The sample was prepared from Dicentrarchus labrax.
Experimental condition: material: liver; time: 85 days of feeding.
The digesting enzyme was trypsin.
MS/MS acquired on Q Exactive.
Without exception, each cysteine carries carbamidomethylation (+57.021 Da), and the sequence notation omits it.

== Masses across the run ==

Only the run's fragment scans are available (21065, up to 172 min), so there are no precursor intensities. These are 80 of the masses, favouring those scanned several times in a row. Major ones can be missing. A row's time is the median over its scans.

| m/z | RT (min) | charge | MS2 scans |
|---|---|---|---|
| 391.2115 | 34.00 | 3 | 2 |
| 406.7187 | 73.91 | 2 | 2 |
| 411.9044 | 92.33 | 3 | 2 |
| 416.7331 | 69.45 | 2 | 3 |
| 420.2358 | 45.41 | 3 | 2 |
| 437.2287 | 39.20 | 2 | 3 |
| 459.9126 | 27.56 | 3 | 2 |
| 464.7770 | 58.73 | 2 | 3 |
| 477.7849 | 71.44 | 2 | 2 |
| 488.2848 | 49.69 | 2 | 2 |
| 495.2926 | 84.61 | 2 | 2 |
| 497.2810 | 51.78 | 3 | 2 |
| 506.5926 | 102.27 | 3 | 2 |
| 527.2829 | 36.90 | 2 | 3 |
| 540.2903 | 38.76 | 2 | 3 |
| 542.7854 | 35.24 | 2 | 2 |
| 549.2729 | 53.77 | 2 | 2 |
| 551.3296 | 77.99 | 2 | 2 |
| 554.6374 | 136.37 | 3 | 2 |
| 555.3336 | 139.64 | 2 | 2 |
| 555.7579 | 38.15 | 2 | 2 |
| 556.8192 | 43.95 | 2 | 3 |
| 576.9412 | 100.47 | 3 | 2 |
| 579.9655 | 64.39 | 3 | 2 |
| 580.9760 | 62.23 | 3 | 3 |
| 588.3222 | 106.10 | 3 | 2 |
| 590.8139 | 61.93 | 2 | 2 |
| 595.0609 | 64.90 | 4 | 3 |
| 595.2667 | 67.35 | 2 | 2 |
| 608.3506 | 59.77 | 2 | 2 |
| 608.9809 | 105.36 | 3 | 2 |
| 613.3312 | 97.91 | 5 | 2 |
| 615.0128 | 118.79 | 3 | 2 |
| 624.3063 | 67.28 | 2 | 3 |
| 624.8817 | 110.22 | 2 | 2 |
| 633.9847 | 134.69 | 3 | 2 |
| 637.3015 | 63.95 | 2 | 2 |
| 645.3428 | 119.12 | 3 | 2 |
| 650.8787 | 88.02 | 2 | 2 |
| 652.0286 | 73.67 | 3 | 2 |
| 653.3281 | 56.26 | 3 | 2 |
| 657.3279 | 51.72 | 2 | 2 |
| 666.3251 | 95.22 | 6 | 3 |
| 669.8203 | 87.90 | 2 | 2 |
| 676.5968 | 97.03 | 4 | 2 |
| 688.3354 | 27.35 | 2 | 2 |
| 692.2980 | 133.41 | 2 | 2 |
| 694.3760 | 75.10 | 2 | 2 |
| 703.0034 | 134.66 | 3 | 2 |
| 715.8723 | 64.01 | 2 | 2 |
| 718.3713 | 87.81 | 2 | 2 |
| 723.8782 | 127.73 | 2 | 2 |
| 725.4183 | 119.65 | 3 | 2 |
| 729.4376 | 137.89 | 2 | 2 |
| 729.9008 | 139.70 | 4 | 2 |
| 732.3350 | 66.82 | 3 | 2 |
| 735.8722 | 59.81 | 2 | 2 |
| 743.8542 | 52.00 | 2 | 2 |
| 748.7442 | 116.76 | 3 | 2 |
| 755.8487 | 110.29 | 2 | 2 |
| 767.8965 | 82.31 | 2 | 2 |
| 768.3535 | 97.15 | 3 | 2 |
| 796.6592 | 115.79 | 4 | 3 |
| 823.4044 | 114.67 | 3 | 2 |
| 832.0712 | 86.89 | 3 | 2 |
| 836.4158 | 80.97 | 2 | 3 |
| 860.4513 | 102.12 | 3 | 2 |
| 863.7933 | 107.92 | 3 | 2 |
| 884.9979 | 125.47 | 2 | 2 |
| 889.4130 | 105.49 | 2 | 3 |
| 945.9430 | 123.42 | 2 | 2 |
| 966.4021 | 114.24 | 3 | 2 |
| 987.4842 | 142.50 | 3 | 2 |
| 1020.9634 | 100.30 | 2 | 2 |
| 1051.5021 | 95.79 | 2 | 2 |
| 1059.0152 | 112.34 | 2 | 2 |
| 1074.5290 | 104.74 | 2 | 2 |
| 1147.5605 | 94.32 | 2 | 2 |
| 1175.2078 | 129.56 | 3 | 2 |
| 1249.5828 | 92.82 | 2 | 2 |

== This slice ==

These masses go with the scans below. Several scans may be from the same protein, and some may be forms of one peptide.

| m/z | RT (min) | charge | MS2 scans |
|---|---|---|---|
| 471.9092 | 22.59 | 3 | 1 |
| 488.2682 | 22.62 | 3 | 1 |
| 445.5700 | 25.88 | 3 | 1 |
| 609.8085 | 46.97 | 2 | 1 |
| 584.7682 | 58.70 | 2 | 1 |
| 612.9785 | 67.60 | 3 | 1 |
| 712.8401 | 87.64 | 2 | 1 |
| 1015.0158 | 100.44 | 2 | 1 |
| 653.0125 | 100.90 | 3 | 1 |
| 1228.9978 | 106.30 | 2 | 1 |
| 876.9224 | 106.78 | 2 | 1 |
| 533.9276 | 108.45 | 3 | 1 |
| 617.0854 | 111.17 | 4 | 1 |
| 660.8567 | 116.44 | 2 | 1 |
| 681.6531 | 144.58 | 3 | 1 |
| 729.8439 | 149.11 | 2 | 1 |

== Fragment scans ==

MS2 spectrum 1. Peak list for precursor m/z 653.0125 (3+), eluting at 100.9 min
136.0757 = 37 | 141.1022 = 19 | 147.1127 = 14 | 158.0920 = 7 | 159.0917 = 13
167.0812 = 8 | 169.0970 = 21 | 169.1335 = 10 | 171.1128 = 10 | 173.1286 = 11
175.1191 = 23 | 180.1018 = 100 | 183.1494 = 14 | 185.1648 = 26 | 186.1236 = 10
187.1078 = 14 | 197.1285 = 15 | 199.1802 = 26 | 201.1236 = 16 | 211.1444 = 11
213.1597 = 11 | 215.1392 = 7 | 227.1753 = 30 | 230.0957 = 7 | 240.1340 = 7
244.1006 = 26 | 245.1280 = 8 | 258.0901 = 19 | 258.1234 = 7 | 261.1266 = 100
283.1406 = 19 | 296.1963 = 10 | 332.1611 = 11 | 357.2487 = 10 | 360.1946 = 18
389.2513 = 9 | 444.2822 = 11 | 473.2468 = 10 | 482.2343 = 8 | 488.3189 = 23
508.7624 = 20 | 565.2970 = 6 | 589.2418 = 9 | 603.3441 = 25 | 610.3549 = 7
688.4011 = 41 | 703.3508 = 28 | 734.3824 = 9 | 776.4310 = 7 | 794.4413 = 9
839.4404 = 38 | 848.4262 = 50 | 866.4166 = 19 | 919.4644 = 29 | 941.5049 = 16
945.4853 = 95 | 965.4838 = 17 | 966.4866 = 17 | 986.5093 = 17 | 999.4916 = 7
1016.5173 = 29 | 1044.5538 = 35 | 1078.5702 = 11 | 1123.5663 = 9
Candidates:
- VDGKPLPSFPANMDVLTR 0.99
From: Adenylosuccinate synthetase (adssl, A0A8C4I7Z0)
Interpreted peaks: y1-NH3 = 158.0920; y1 = 175.1191; y3-H2O 2+ = 186.1236; a2 = 187.1078; b5-H2O 2+ = 240.1340; internal-PAN = 283.1406; internal-PSF = 332.1611; y3 = 389.2513; y4 = 488.3189; y9 2+ = 508.7624; y5 = 603.3441; b6 = 610.3549; y6 = 734.3824; b8-H2O = 776.4310; b8 = 794.4413; y7 = 848.4262; y8 = 919.4644; b9 = 941.5049; y9-NH3 = 999.4916; y9 = 1016.5173

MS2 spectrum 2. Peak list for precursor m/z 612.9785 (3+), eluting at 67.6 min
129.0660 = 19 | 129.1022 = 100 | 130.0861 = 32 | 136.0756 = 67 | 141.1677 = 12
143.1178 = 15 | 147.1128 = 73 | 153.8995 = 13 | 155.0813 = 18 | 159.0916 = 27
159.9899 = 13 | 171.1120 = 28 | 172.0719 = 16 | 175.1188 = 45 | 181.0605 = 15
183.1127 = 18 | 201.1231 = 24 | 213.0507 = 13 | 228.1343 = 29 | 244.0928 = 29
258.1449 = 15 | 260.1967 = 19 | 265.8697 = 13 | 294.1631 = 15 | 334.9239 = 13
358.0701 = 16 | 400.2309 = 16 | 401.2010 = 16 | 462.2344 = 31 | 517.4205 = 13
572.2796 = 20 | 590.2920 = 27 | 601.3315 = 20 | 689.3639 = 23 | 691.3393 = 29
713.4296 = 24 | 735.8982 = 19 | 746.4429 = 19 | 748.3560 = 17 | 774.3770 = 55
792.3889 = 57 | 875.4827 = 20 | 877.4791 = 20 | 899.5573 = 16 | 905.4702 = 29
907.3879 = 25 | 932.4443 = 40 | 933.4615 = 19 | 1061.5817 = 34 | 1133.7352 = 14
Candidates:
- IREYETLNEVQWEK 0.99
From: sphinganine-1-phosphate aldolase (sgpl1, A0A8C4EHV6)
Interpreted peaks: y1-H2O = 129.1022; y1-NH3 = 130.0861; Y immonium = 136.0756; y1 = 147.1128; W immonium = 159.0916; internal-LN = 228.1343; internal-NE = 244.0928; y2-H2O = 258.1449; y3 = 462.2344; y4-H2O = 572.2796; y4 = 590.2920; y5 = 689.3639; b5 = 691.3393; b6-H2O = 774.3770; b6 = 792.3889; a7 = 877.4791; b7 = 905.4702; y7 = 932.4443

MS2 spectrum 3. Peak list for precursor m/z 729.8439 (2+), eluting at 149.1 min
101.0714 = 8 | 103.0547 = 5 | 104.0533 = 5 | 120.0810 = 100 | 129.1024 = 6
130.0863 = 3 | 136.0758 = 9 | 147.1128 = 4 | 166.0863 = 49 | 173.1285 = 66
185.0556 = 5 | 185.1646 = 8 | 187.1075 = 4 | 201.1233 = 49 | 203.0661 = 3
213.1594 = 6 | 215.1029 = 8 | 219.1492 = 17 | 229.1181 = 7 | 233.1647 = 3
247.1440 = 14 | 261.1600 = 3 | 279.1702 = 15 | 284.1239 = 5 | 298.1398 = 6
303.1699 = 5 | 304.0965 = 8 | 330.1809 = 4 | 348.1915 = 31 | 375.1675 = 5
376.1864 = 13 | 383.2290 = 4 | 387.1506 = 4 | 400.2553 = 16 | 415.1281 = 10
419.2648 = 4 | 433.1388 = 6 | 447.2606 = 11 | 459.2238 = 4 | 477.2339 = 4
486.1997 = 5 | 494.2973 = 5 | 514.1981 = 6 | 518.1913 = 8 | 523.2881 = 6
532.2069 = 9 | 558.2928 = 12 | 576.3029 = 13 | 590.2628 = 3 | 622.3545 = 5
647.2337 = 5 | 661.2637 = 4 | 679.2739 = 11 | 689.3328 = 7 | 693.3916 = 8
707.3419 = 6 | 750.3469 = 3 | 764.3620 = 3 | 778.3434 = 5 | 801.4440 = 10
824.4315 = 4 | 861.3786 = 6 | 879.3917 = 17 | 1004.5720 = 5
Candidates:
- TVFVEMGDVDSLF 0.99
From: Aldehyde dehydrogenase 9 family, member A1b (A0A8P4KI66)
Interpreted peaks: M immonium = 104.0533; F immonium = 120.0810; y1 = 166.0863; a2 = 173.1285; internal-DS-H2O = 185.0556; internal-DV-CO = 187.1075; b2 = 201.1233; internal-DS = 203.0661; internal-DV = 215.1029; internal-VF-CO = 219.1492; internal-VE = 229.1181; internal-VF = 247.1440; y2-H2O = 261.1600; y2 = 279.1702; internal-MGD = 304.0965; b3-H2O = 330.1809; b3 = 348.1915; internal-FVE = 376.1864; internal-GDVD = 387.1506; a4 = 419.2648; internal-EMGD = 433.1388; b4 = 447.2606; b5-H2O = 558.2928; b5 = 576.3029; b6-H2O = 689.3328; b6 = 707.3419; b7 = 764.3620; b8-H2O = 861.3786; b8 = 879.3917

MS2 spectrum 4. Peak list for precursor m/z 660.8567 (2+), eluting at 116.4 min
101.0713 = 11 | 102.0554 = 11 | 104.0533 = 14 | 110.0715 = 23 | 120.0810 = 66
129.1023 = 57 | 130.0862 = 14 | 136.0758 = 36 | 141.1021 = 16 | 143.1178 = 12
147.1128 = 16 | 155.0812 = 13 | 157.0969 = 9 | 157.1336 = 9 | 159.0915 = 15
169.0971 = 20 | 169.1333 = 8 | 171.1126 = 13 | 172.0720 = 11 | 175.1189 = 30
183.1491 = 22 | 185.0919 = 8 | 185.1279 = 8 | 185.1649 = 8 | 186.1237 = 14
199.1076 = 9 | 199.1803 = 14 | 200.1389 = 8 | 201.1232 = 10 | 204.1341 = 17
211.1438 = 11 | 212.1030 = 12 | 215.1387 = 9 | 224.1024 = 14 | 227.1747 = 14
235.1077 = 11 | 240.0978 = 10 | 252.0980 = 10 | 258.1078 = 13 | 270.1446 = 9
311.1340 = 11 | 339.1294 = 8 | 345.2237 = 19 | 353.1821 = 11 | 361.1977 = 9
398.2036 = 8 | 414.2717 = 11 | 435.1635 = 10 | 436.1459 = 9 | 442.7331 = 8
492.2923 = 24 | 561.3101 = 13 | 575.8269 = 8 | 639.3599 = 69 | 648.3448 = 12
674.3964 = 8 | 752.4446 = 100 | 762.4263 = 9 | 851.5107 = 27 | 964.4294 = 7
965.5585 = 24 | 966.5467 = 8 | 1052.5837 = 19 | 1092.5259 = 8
Candidates:
- NGPSNVLFFGLR 0.99
From: Solute carrier family 25 member 51b (slc25a51b, A0A8P4GP17)
Interpreted peaks: F immonium = 120.0810; b2 = 172.0720; y1 = 175.1189; b3-NH3 = 252.0980; b4-NH3 = 339.1294; y3 = 345.2237; internal-PSNV = 398.2036; y4 = 492.2923; y5 = 639.3599; y6 = 752.4446; y7 = 851.5107; y8 = 965.5585; y9 = 1052.5837

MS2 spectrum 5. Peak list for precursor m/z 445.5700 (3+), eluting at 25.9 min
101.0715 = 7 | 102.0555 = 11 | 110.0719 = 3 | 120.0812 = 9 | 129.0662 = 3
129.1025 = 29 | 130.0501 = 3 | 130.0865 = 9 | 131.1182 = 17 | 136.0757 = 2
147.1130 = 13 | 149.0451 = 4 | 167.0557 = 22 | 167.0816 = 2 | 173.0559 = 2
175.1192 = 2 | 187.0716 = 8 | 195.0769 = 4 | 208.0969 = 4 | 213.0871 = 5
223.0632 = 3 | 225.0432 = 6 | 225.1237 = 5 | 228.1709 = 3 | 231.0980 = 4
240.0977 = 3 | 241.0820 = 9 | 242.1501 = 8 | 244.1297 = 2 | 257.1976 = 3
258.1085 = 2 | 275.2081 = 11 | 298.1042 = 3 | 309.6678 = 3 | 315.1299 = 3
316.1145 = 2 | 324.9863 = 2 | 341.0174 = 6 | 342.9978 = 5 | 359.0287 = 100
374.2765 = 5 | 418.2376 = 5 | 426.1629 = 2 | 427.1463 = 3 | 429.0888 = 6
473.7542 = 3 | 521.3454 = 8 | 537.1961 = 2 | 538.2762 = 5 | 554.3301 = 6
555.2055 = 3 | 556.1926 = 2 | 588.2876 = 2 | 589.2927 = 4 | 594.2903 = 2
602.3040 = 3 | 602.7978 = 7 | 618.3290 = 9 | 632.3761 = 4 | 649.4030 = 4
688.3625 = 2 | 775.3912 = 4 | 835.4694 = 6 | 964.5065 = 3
Candidates:
- LQEEGEQFVKK 0.99
From: Sterol carrier protein 2b (scp2b, A0A8C4E3E0)
Interpreted peaks: Q immonium = 101.0715; E immonium = 102.0555; F immonium = 120.0812; y1-H2O = 129.1025; y1-NH3 = 130.0865; y1 = 147.1130; b2-NH3 = 225.1237; b2 = 242.1501; y2-H2O = 257.1976; y2 = 275.2081; internal-EEG-H2O = 298.1042; internal-GEQ = 315.1299; internal-EEG = 316.1145; y3 = 374.2765; y7 2+ = 418.2376; y8-H2O 2+ = 473.7542; y4 = 521.3454; y9-H2O 2+ = 538.2762; y10-H2O 2+ = 602.3040; y10-NH3 2+ = 602.7978; y5-NH3 = 632.3761; y5 = 649.4030; y7 = 835.4694; y8 = 964.5065

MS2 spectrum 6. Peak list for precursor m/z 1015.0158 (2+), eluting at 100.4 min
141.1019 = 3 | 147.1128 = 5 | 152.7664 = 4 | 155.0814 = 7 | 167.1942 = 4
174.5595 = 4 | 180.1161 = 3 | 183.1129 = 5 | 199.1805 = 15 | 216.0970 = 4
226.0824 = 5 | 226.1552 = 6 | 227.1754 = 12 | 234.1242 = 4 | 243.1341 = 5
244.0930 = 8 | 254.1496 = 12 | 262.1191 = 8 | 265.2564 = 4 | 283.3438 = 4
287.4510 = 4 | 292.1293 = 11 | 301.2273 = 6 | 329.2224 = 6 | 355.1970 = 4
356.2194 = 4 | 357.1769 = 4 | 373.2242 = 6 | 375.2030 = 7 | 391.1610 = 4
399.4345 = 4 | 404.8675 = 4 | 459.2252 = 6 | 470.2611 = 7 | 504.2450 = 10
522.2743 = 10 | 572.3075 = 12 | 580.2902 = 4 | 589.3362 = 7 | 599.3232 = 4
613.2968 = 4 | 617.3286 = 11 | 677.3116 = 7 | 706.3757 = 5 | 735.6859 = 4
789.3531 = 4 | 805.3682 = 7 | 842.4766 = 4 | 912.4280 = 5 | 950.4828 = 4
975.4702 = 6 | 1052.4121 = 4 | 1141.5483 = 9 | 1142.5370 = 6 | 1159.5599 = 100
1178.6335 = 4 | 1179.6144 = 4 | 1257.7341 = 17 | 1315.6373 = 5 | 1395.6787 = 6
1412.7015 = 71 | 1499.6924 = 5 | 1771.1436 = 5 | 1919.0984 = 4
Candidates:
- LLENFPGVPSGIQEENGTK 0.99
From: dihydrofolate reductase (LOC127353088, A0A8C4I103)
Interpreted peaks: y1 = 147.1128; internal-PG = 155.0814; a2 = 199.1805; internal-EN-CO = 216.0970; internal-EN-H2O = 226.0824; b2 = 227.1754; internal-NF-CO = 234.1242; internal-LE = 243.1341; internal-EN = 244.0930; internal-PGV = 254.1496; internal-NF = 262.1191; internal-PSGI = 355.1970; b3 = 356.2194; internal-LEN = 357.1769; internal-ENF = 391.1610; b4 = 470.2611; internal-LENF = 504.2450; a5 = 589.3362; b5-H2O = 599.3232; b5 = 617.3286; y6 = 677.3116; y7 = 805.3682; y9 = 975.4702; y11-H2O = 1141.5483; y11-NH3 = 1142.5370; y11 = 1159.5599; y13 = 1315.6373; y14-NH3 = 1395.6787; y14 = 1412.7015

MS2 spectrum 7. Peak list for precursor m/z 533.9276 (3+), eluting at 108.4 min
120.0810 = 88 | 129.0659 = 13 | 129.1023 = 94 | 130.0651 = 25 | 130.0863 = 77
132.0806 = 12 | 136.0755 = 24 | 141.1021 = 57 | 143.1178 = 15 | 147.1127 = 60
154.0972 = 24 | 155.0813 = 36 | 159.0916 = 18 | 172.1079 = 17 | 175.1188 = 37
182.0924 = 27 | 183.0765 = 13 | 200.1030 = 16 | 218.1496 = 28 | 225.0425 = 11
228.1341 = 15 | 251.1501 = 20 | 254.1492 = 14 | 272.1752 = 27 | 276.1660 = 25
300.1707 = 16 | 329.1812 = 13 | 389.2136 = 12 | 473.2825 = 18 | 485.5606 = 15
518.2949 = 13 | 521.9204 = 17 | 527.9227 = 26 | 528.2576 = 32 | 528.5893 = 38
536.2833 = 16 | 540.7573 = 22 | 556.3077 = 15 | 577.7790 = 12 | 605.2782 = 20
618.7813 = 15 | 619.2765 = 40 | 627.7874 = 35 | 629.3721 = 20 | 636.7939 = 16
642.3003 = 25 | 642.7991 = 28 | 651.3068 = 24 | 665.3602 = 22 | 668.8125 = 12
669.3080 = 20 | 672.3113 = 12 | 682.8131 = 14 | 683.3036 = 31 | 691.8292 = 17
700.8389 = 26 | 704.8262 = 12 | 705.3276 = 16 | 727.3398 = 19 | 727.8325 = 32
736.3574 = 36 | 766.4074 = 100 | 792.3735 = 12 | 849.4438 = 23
Candidates: not identified

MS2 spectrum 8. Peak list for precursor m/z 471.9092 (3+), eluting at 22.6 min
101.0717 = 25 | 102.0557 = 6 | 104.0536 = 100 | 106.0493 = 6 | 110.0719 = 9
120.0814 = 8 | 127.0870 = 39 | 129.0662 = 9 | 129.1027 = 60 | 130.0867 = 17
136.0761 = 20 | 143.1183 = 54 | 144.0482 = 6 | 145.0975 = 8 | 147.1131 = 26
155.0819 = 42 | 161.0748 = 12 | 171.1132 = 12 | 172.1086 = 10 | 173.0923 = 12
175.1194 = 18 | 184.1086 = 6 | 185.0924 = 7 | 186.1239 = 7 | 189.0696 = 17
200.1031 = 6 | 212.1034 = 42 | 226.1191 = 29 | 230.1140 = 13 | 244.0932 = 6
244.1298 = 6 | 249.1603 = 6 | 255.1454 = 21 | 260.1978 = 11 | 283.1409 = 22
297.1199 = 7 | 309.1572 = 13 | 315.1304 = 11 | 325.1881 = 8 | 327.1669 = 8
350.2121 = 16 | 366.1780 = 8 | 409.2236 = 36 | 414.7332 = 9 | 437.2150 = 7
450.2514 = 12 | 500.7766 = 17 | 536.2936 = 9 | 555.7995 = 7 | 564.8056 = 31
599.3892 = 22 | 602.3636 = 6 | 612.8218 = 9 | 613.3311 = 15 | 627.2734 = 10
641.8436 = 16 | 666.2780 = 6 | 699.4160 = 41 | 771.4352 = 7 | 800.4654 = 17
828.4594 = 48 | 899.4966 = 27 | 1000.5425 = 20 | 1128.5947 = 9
Candidates:
- MGPGATAGGDKPNLK 0.99
From: ZRAB1B, member RAS oncogene family a (rab1ba, A0A8P4KQV5)
Interpreted peaks: M immonium = 104.0536; y1-H2O = 129.1027; y1-NH3 = 130.0867; y1 = 147.1131; a2 = 161.0748; b2 = 189.0696; internal-GPG = 212.1034; internal-PGA = 226.1191; internal-GAT = 230.1140; internal-ATA = 244.1298; y2 = 260.1978; internal-GPGA = 283.1409; internal-PNL = 325.1881; internal-PGAT = 327.1669; y13 3+ = 409.2236; y8 2+ = 414.7332; y9 2+ = 450.2514; y10 2+ = 500.7766; y11 2+ = 536.2936; y12-H2O 2+ = 555.7995; y12 2+ = 564.8056; y5 = 599.3892; y13 2+ = 613.3311; y14 2+ = 641.8436; y7 = 771.4352; y8 = 828.4594; y9 = 899.4966; y10 = 1000.5425; y12 = 1128.5947

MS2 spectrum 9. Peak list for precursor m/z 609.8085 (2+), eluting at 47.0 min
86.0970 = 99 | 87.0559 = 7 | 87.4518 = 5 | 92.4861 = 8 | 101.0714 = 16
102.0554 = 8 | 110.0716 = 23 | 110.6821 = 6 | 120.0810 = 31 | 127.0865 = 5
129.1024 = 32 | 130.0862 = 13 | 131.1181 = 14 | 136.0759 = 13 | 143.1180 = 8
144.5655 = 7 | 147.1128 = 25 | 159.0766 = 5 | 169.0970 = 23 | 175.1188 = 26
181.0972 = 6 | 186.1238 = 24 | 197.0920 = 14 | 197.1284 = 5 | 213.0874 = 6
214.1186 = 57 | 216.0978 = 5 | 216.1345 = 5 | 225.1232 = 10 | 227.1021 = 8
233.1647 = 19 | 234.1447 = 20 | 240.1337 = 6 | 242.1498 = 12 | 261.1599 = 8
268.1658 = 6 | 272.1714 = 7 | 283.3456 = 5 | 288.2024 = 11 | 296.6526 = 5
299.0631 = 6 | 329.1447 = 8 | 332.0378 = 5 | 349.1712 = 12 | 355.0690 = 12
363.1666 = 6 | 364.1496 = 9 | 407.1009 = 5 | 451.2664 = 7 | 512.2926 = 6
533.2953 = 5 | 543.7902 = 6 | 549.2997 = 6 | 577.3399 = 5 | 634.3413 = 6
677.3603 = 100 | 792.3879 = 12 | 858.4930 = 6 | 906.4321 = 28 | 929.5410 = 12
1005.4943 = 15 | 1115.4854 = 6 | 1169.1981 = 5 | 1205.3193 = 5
Candidates:
- VNVNDPEYIR 0.99
From: Adducin 3 (A0A8P4GEP0)
Interpreted peaks: L/I immonium = 86.0970; N immonium = 87.0559; E immonium = 102.0554; Y immonium = 136.0759; y1 = 175.1188; a2 = 186.1238; b2-NH3 = 197.0920; internal-DP = 213.0874; b2 = 214.1186; internal-PE = 227.1021; y2 = 288.2024; internal-VND = 329.1447; y3 = 451.2664; y5 = 677.3603; y6 = 792.3879; y7 = 906.4321; y8 = 1005.4943

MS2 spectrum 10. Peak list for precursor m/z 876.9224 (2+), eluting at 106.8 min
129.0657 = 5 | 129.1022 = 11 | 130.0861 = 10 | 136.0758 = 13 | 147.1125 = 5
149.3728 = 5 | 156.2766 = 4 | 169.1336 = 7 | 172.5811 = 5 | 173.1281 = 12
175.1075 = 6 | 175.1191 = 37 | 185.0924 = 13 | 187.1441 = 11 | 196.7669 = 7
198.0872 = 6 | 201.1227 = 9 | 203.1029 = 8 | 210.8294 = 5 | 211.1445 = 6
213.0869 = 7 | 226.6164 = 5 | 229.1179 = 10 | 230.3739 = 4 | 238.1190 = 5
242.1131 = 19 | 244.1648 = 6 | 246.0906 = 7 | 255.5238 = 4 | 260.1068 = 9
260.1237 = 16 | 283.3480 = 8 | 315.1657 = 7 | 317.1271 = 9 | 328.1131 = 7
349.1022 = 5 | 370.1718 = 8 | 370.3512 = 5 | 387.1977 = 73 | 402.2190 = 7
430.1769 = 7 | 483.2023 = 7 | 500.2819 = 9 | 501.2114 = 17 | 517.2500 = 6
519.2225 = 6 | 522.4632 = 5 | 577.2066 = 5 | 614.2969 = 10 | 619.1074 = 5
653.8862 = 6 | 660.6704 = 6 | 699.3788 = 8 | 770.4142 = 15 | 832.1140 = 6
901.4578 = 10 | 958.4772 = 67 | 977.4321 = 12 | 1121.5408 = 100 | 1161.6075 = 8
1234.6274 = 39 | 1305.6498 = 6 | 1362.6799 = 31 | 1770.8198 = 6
Candidates:
- TTGMGAIYGMAQAIPDR 0.99
From: sphinganine-1-phosphate aldolase (sgpl1, A0A8C4EHV6)
Interpreted peaks: internal-GA = 129.0657; Y immonium = 136.0758; a2 = 175.1075; y1 = 175.1191; b2-H2O = 185.0924; b2 = 203.1029; internal-IP = 211.1445; internal-PD = 213.0869; b3-H2O = 242.1131; internal-GMG = 246.0906; internal-MGA = 260.1068; b3 = 260.1237; internal-GMGA = 317.1271; y3-NH3 = 370.1718; y3 = 387.1977; b5-H2O = 430.1769; y4 = 500.2819; b6-H2O = 501.2114; b6 = 519.2225; b7-H2O = 614.2969; y6 = 699.3788; y7 = 770.4142; y8 = 901.4578; y9 = 958.4772; y10 = 1121.5408; y11 = 1234.6274; y12 = 1305.6498; y13 = 1362.6799

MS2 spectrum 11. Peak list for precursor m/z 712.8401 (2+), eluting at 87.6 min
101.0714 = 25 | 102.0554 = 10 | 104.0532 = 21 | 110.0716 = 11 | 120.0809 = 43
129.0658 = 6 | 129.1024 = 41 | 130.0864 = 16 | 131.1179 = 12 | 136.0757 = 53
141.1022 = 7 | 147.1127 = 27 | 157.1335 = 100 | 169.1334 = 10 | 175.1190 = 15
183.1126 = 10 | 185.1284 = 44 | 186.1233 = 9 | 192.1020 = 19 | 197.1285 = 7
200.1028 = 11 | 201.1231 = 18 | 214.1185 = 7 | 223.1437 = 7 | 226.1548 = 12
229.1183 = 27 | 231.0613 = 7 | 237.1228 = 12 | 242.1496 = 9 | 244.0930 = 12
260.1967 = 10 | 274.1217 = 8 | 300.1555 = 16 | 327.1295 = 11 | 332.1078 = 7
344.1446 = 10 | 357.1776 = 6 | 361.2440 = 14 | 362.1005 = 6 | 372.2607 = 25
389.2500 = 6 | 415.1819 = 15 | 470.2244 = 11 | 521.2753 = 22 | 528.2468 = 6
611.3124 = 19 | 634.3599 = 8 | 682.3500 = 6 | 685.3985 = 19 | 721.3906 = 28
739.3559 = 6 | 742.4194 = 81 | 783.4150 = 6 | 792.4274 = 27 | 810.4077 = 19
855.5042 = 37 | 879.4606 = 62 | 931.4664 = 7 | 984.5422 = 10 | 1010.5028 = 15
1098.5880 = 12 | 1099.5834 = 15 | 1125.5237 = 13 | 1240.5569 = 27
Candidates:
- ALDDMSASLCTLK 0.99
From: sphinganine-1-phosphate aldolase (sgpl1, A0A8C4EHV6)
Interpreted peaks: M immonium = 104.0532; y1-H2O = 129.1024; y1-NH3 = 130.0864; y1 = 147.1127; a2 = 157.1335; b2 = 185.1284; y2 = 260.1967; b3 = 300.1555; internal-LDD = 344.1446; y3 = 361.2440; internal-DDM = 362.1005; b4 = 415.1819; y4 = 521.2753; y5 = 634.3599; y6 = 721.3906; y7 = 792.4274; y8 = 879.4606; y9 = 1010.5028; y10 = 1125.5237; y11 = 1240.5569
Probably co-isolated: IDVNEIGPQALTR (2+), giving y1 = 175.1190; b2 = 229.1183; y3 = 389.2500; y6 = 685.3985; y7 = 742.4194; y8 = 855.5042; y9 = 984.5422; y10 = 1098.5880

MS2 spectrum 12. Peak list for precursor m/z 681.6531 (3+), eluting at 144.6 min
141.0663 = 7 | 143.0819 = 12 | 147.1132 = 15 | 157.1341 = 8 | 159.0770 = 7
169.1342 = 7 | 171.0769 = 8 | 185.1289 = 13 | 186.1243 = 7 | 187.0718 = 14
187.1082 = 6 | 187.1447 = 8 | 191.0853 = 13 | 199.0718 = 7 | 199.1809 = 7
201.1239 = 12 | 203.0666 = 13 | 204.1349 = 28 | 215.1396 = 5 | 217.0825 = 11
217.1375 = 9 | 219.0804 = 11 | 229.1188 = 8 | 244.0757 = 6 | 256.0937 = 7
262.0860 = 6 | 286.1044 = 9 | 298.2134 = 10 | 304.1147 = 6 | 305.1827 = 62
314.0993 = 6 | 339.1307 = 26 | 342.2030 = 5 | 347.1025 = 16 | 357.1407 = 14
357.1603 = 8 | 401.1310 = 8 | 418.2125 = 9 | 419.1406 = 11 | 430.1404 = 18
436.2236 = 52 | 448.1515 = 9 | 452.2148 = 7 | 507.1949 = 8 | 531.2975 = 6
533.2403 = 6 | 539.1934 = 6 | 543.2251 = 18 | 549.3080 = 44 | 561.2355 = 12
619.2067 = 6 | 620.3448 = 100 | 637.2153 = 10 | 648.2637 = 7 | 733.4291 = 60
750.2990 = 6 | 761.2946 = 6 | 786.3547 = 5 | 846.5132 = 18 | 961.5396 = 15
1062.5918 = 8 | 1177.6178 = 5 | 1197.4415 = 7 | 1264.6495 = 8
Candidates:
- ADCTISMSDTDLLALMTGK 0.99
From: Sterol carrier protein 2b (scp2b, A0A8C4E3E0)
Interpreted peaks: y1 = 147.1132; internal-LA-CO = 157.1341; a2 = 159.0770; internal-LA = 185.1289; y2-H2O = 186.1243; b2 = 187.0718; y2-NH3 = 187.1082; internal-TI-CO = 187.1447; internal-SM-CO = 191.0853; internal-DT-H2O = 199.0718; internal-IS = 201.1239; internal-SD = 203.0666; y2 = 204.1349; internal-TI = 215.1396; internal-DT = 217.0825; internal-SM = 219.0804; internal-DL = 229.1188; internal-CT-H2O = 244.0757; internal-CT = 262.0860; internal-SDT-H2O = 286.1044; internal-LLA = 298.2134; internal-SDT = 304.1147; y3 = 305.1827; internal-DLL = 342.2030; b3 = 347.1025; y4-H2O = 418.2125; internal-SDTD = 419.1406; b4-H2O = 430.1404; y4 = 436.2236; b4 = 448.1515; y5-H2O = 531.2975; a5 = 533.2403; b5-H2O = 543.2251; y5 = 549.3080; b5 = 561.2355; y6 = 620.3448; b6 = 648.2637; y7 = 733.4291; b7-H2O = 761.2946; y8 = 846.5132; y9 = 961.5396; y10 = 1062.5918; y11 = 1177.6178; b11 = 1197.4415; y12 = 1264.6495

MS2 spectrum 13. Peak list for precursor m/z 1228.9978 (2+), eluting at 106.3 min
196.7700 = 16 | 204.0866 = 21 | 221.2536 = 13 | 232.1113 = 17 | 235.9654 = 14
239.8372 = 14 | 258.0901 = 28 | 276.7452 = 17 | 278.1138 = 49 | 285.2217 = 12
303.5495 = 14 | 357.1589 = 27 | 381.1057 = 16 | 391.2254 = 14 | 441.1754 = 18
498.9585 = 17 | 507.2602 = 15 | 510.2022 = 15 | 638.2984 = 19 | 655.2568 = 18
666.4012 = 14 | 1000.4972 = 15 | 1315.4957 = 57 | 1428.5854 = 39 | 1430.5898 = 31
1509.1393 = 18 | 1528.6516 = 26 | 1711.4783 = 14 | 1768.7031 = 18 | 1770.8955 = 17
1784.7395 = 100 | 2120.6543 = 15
Candidates:
- GGYYMTPCVLGDCTDEMTCVK 0.90
From: Aldehyde dehydrogenase 9 family, member A1b (A0A8P4KI66)
Interpreted peaks: internal-PC = 258.0901; b3 = 278.1138; internal-PCV = 357.1589; b4 = 441.1754; y4 = 507.2602; y5 = 638.2984; b6-H2O = 655.2568; y11 = 1315.4957; y12 = 1428.5854; y15 = 1784.7395

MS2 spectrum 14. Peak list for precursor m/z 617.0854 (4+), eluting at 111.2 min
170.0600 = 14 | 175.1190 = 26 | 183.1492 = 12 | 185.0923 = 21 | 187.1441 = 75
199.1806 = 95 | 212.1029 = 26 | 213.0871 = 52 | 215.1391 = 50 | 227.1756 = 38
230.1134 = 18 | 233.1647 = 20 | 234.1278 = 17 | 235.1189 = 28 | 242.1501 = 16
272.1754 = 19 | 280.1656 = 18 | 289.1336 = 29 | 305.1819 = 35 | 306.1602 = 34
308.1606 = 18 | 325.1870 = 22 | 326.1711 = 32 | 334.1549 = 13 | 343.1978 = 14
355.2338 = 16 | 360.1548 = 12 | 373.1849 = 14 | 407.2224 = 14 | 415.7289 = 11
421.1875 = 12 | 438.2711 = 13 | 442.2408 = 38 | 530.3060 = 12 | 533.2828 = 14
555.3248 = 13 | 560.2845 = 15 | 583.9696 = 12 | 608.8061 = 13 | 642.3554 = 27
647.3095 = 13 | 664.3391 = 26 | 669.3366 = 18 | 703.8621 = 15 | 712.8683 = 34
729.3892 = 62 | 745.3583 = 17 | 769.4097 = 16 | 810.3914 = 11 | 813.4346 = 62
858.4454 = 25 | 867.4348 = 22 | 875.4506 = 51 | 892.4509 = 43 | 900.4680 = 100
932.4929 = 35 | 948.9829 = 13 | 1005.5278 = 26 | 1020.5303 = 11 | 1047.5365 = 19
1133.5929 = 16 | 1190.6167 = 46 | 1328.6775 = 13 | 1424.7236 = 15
Candidates:
- LLQTLFPDLPHGGALYSSLHSAK 0.99
From: Prune exopolyphosphatase 1 (LOC127358125, A0A8C4GU49)
Interpreted peaks: a2 = 199.1806; b2 = 227.1756; internal-GAL = 242.1501; y3 = 305.1819; internal-LQT-H2O = 325.1870; internal-PDL = 326.1711; internal-LQT = 343.1978; b3 = 355.2338; internal-FPD = 360.1548; b4-H2O = 438.2711; y4 = 442.2408; internal-PHGGAL = 533.2828; y5 = 555.3248; internal-PDLPH = 560.2845; y17 3+ = 583.9696; y6 = 642.3554; y13 2+ = 664.3391; y14-H2O 2+ = 703.8621; y14 2+ = 712.8683; y7 = 729.3892; y15 2+ = 769.4097; y17 2+ = 875.4506; y8 = 892.4509; y18 2+ = 948.9829; y9 = 1005.5278; y20-NH3 2+ = 1047.5365; y11 = 1133.5929; y12 = 1190.6167; y14 = 1424.7236

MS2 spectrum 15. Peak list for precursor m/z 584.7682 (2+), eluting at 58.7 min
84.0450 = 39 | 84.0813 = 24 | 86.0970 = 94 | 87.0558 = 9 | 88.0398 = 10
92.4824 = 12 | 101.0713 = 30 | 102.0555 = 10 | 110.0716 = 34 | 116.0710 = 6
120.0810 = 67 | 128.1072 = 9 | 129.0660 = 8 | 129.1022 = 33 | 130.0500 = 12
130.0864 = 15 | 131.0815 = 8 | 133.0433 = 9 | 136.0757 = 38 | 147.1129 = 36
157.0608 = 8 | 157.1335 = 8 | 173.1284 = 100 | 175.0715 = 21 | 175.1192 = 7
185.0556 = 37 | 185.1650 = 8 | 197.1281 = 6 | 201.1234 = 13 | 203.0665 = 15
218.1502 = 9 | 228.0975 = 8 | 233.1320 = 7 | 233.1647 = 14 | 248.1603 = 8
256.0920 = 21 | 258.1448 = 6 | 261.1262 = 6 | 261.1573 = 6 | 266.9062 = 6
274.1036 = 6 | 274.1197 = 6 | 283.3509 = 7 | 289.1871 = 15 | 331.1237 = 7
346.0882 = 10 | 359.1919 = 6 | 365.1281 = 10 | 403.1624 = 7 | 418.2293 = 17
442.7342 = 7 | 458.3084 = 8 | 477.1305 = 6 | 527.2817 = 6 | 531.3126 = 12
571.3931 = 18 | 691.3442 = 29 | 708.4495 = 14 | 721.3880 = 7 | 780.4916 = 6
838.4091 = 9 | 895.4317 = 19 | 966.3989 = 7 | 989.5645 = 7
Candidates:
- SDAVSLCSMAK 0.45
From: Isobutyryl-CoA dehydrogenase, mitochondrial (acad8, A0A8P4K657), if the peptide is right
Interpreted peaks: K-NH3 immonium = 84.0813; L/I immonium = 86.0970; D immonium = 88.0398; y1-H2O = 129.1022; y1-NH3 = 130.0864; C(cam) immonium = 133.0433; y1 = 147.1129; a2 = 175.0715; b2-H2O = 185.0556; y2-NH3 = 201.1234; b2 = 203.0665; y2 = 218.1502; b3-H2O = 256.0920; internal-AVS = 258.1448; b3 = 274.1036; y8 = 895.4317

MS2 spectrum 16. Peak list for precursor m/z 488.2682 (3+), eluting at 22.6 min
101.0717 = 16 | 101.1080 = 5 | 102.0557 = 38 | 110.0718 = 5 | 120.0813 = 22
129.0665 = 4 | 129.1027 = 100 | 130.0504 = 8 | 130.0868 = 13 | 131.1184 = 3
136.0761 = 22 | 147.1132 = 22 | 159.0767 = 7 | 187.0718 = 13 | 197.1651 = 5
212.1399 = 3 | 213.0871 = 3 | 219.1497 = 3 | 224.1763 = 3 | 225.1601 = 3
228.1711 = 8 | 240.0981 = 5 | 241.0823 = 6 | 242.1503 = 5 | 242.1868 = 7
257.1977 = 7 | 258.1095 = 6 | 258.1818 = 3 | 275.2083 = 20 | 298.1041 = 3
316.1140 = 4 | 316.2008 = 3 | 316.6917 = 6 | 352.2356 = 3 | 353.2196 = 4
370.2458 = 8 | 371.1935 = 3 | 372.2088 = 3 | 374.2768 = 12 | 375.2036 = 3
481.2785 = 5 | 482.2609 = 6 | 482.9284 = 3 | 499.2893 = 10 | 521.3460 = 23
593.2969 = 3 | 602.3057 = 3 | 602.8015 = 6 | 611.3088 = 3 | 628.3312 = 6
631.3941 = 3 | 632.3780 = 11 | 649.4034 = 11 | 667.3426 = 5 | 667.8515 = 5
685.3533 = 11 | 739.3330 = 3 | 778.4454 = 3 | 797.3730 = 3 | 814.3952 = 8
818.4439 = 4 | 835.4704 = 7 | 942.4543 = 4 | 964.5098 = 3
Compared with scan 5, the neutral mass is about 128.09 Da heavier. Recurring here: that scan's y1, y2, y3, y4, y5, y7 and y8. Moved by the same mass: scan 5's b2 to 370.2458 (b3 here).
Candidates:
- KLQEEGEQFVKK 0.99
From: Sterol carrier protein 2b (scp2b, A0A8C4E3E0)
Interpreted peaks: Q immonium = 101.0717; a1 = 101.1080; E immonium = 102.0557; F immonium = 120.0813; y1-H2O = 129.1027; y1-NH3 = 130.0868; y1 = 147.1132; internal-EG-CO = 159.0767; internal-EG = 187.0718; b2-H2O = 224.1763; b2-NH3 = 225.1601; internal-VK = 228.1711; internal-QE-H2O = 240.0981; internal-LQ = 242.1503; b2 = 242.1868; y2-H2O = 257.1977; internal-QE = 258.1095; y2-NH3 = 258.1818; y2 = 275.2083; internal-EEG-H2O = 298.1041; internal-EEG = 316.1140; y5-NH3 2+ = 316.6917; b3-H2O = 352.2356; b3-NH3 = 353.2196; b3 = 370.2458; internal-LQE = 371.1935; y3 = 374.2768; internal-QFV = 375.2036; b4-H2O = 481.2785; precursor-H2O 3+ = 482.2609; b4 = 499.2893; y4 = 521.3460; y10-H2O 2+ = 602.3057; y10-NH3 2+ = 602.8015; y10 2+ = 611.3088; b5 = 628.3312; y5-NH3 = 632.3780; y5 = 649.4034; b6-H2O = 667.3426; y11 2+ = 667.8515; b6 = 685.3533; y6 = 778.4454; b7-NH3 = 797.3730; b7 = 814.3952; y7-NH3 = 818.4439; y7 = 835.4704; b8 = 942.4543; y8 = 964.5098

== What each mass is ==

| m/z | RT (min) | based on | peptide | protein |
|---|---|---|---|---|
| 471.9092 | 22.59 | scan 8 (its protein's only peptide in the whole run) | MGPGATAGGDKPNLK | rab1ba (rests on one peptide) |
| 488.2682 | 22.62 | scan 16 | KLQEEGEQFVKK | scp2b |
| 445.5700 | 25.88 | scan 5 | LQEEGEQFVKK | scp2b |
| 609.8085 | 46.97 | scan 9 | VNVNDPEYIR | Adducin 3 (A0A8P4GEP0) |
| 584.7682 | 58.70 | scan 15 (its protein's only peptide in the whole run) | SDAVSLCSMAK (only a guess) | acad8, if the peptide is right (rests on one peptide) |
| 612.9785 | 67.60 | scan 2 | IREYETLNEVQWEK | sgpl1 |
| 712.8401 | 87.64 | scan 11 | ALDDMSASLCTLK | sgpl1 |
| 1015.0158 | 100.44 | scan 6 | LLENFPGVPSGIQEENGTK | dihydrofolate reductase (A0A8C4I103) |
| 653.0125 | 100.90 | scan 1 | VDGKPLPSFPANMDVLTR | adssl |
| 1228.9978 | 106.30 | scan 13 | GGYYMTPCVLGDCTDEMTCVK | Aldehyde dehydrogenase 9 family, member A1b (A0A8P4KI66) |
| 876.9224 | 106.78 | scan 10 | TTGMGAIYGMAQAIPDR | sgpl1 |
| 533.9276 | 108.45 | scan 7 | unlabelled | - |
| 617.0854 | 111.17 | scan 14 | LLQTLFPDLPHGGALYSSLHSAK | Prune exopolyphosphatase 1 (A0A8C4GU49) |
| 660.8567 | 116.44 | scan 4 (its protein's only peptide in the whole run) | NGPSNVLFFGLR | slc25a51b (rests on one peptide) |
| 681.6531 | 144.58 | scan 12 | ADCTISMSDTDLLALMTGK | scp2b |
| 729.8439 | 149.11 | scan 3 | TVFVEMGDVDSLF | Aldehyde dehydrogenase 9 family, member A1b (A0A8P4KI66) |

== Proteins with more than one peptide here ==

- Scans 2, 10 and 11: 3 peptides of sphinganine-1-phosphate aldolase (sgpl1, A0A8C4EHV6). These scans cover residues 97-109, 132-145 and 522-538 of its 573 residues.
- Scans 3 and 13: 2 peptides of Aldehyde dehydrogenase 9 family, member A1b (A0A8P4KI66). These scans cover residues 421-441 and 534-546 of its 546 residues.
- Scans 5, 12 and 16: 3 peptides of Sterol carrier protein 2b (scp2b, A0A8C4E3E0). These scans cover residues 80-91 and 130-148 of its 184 residues.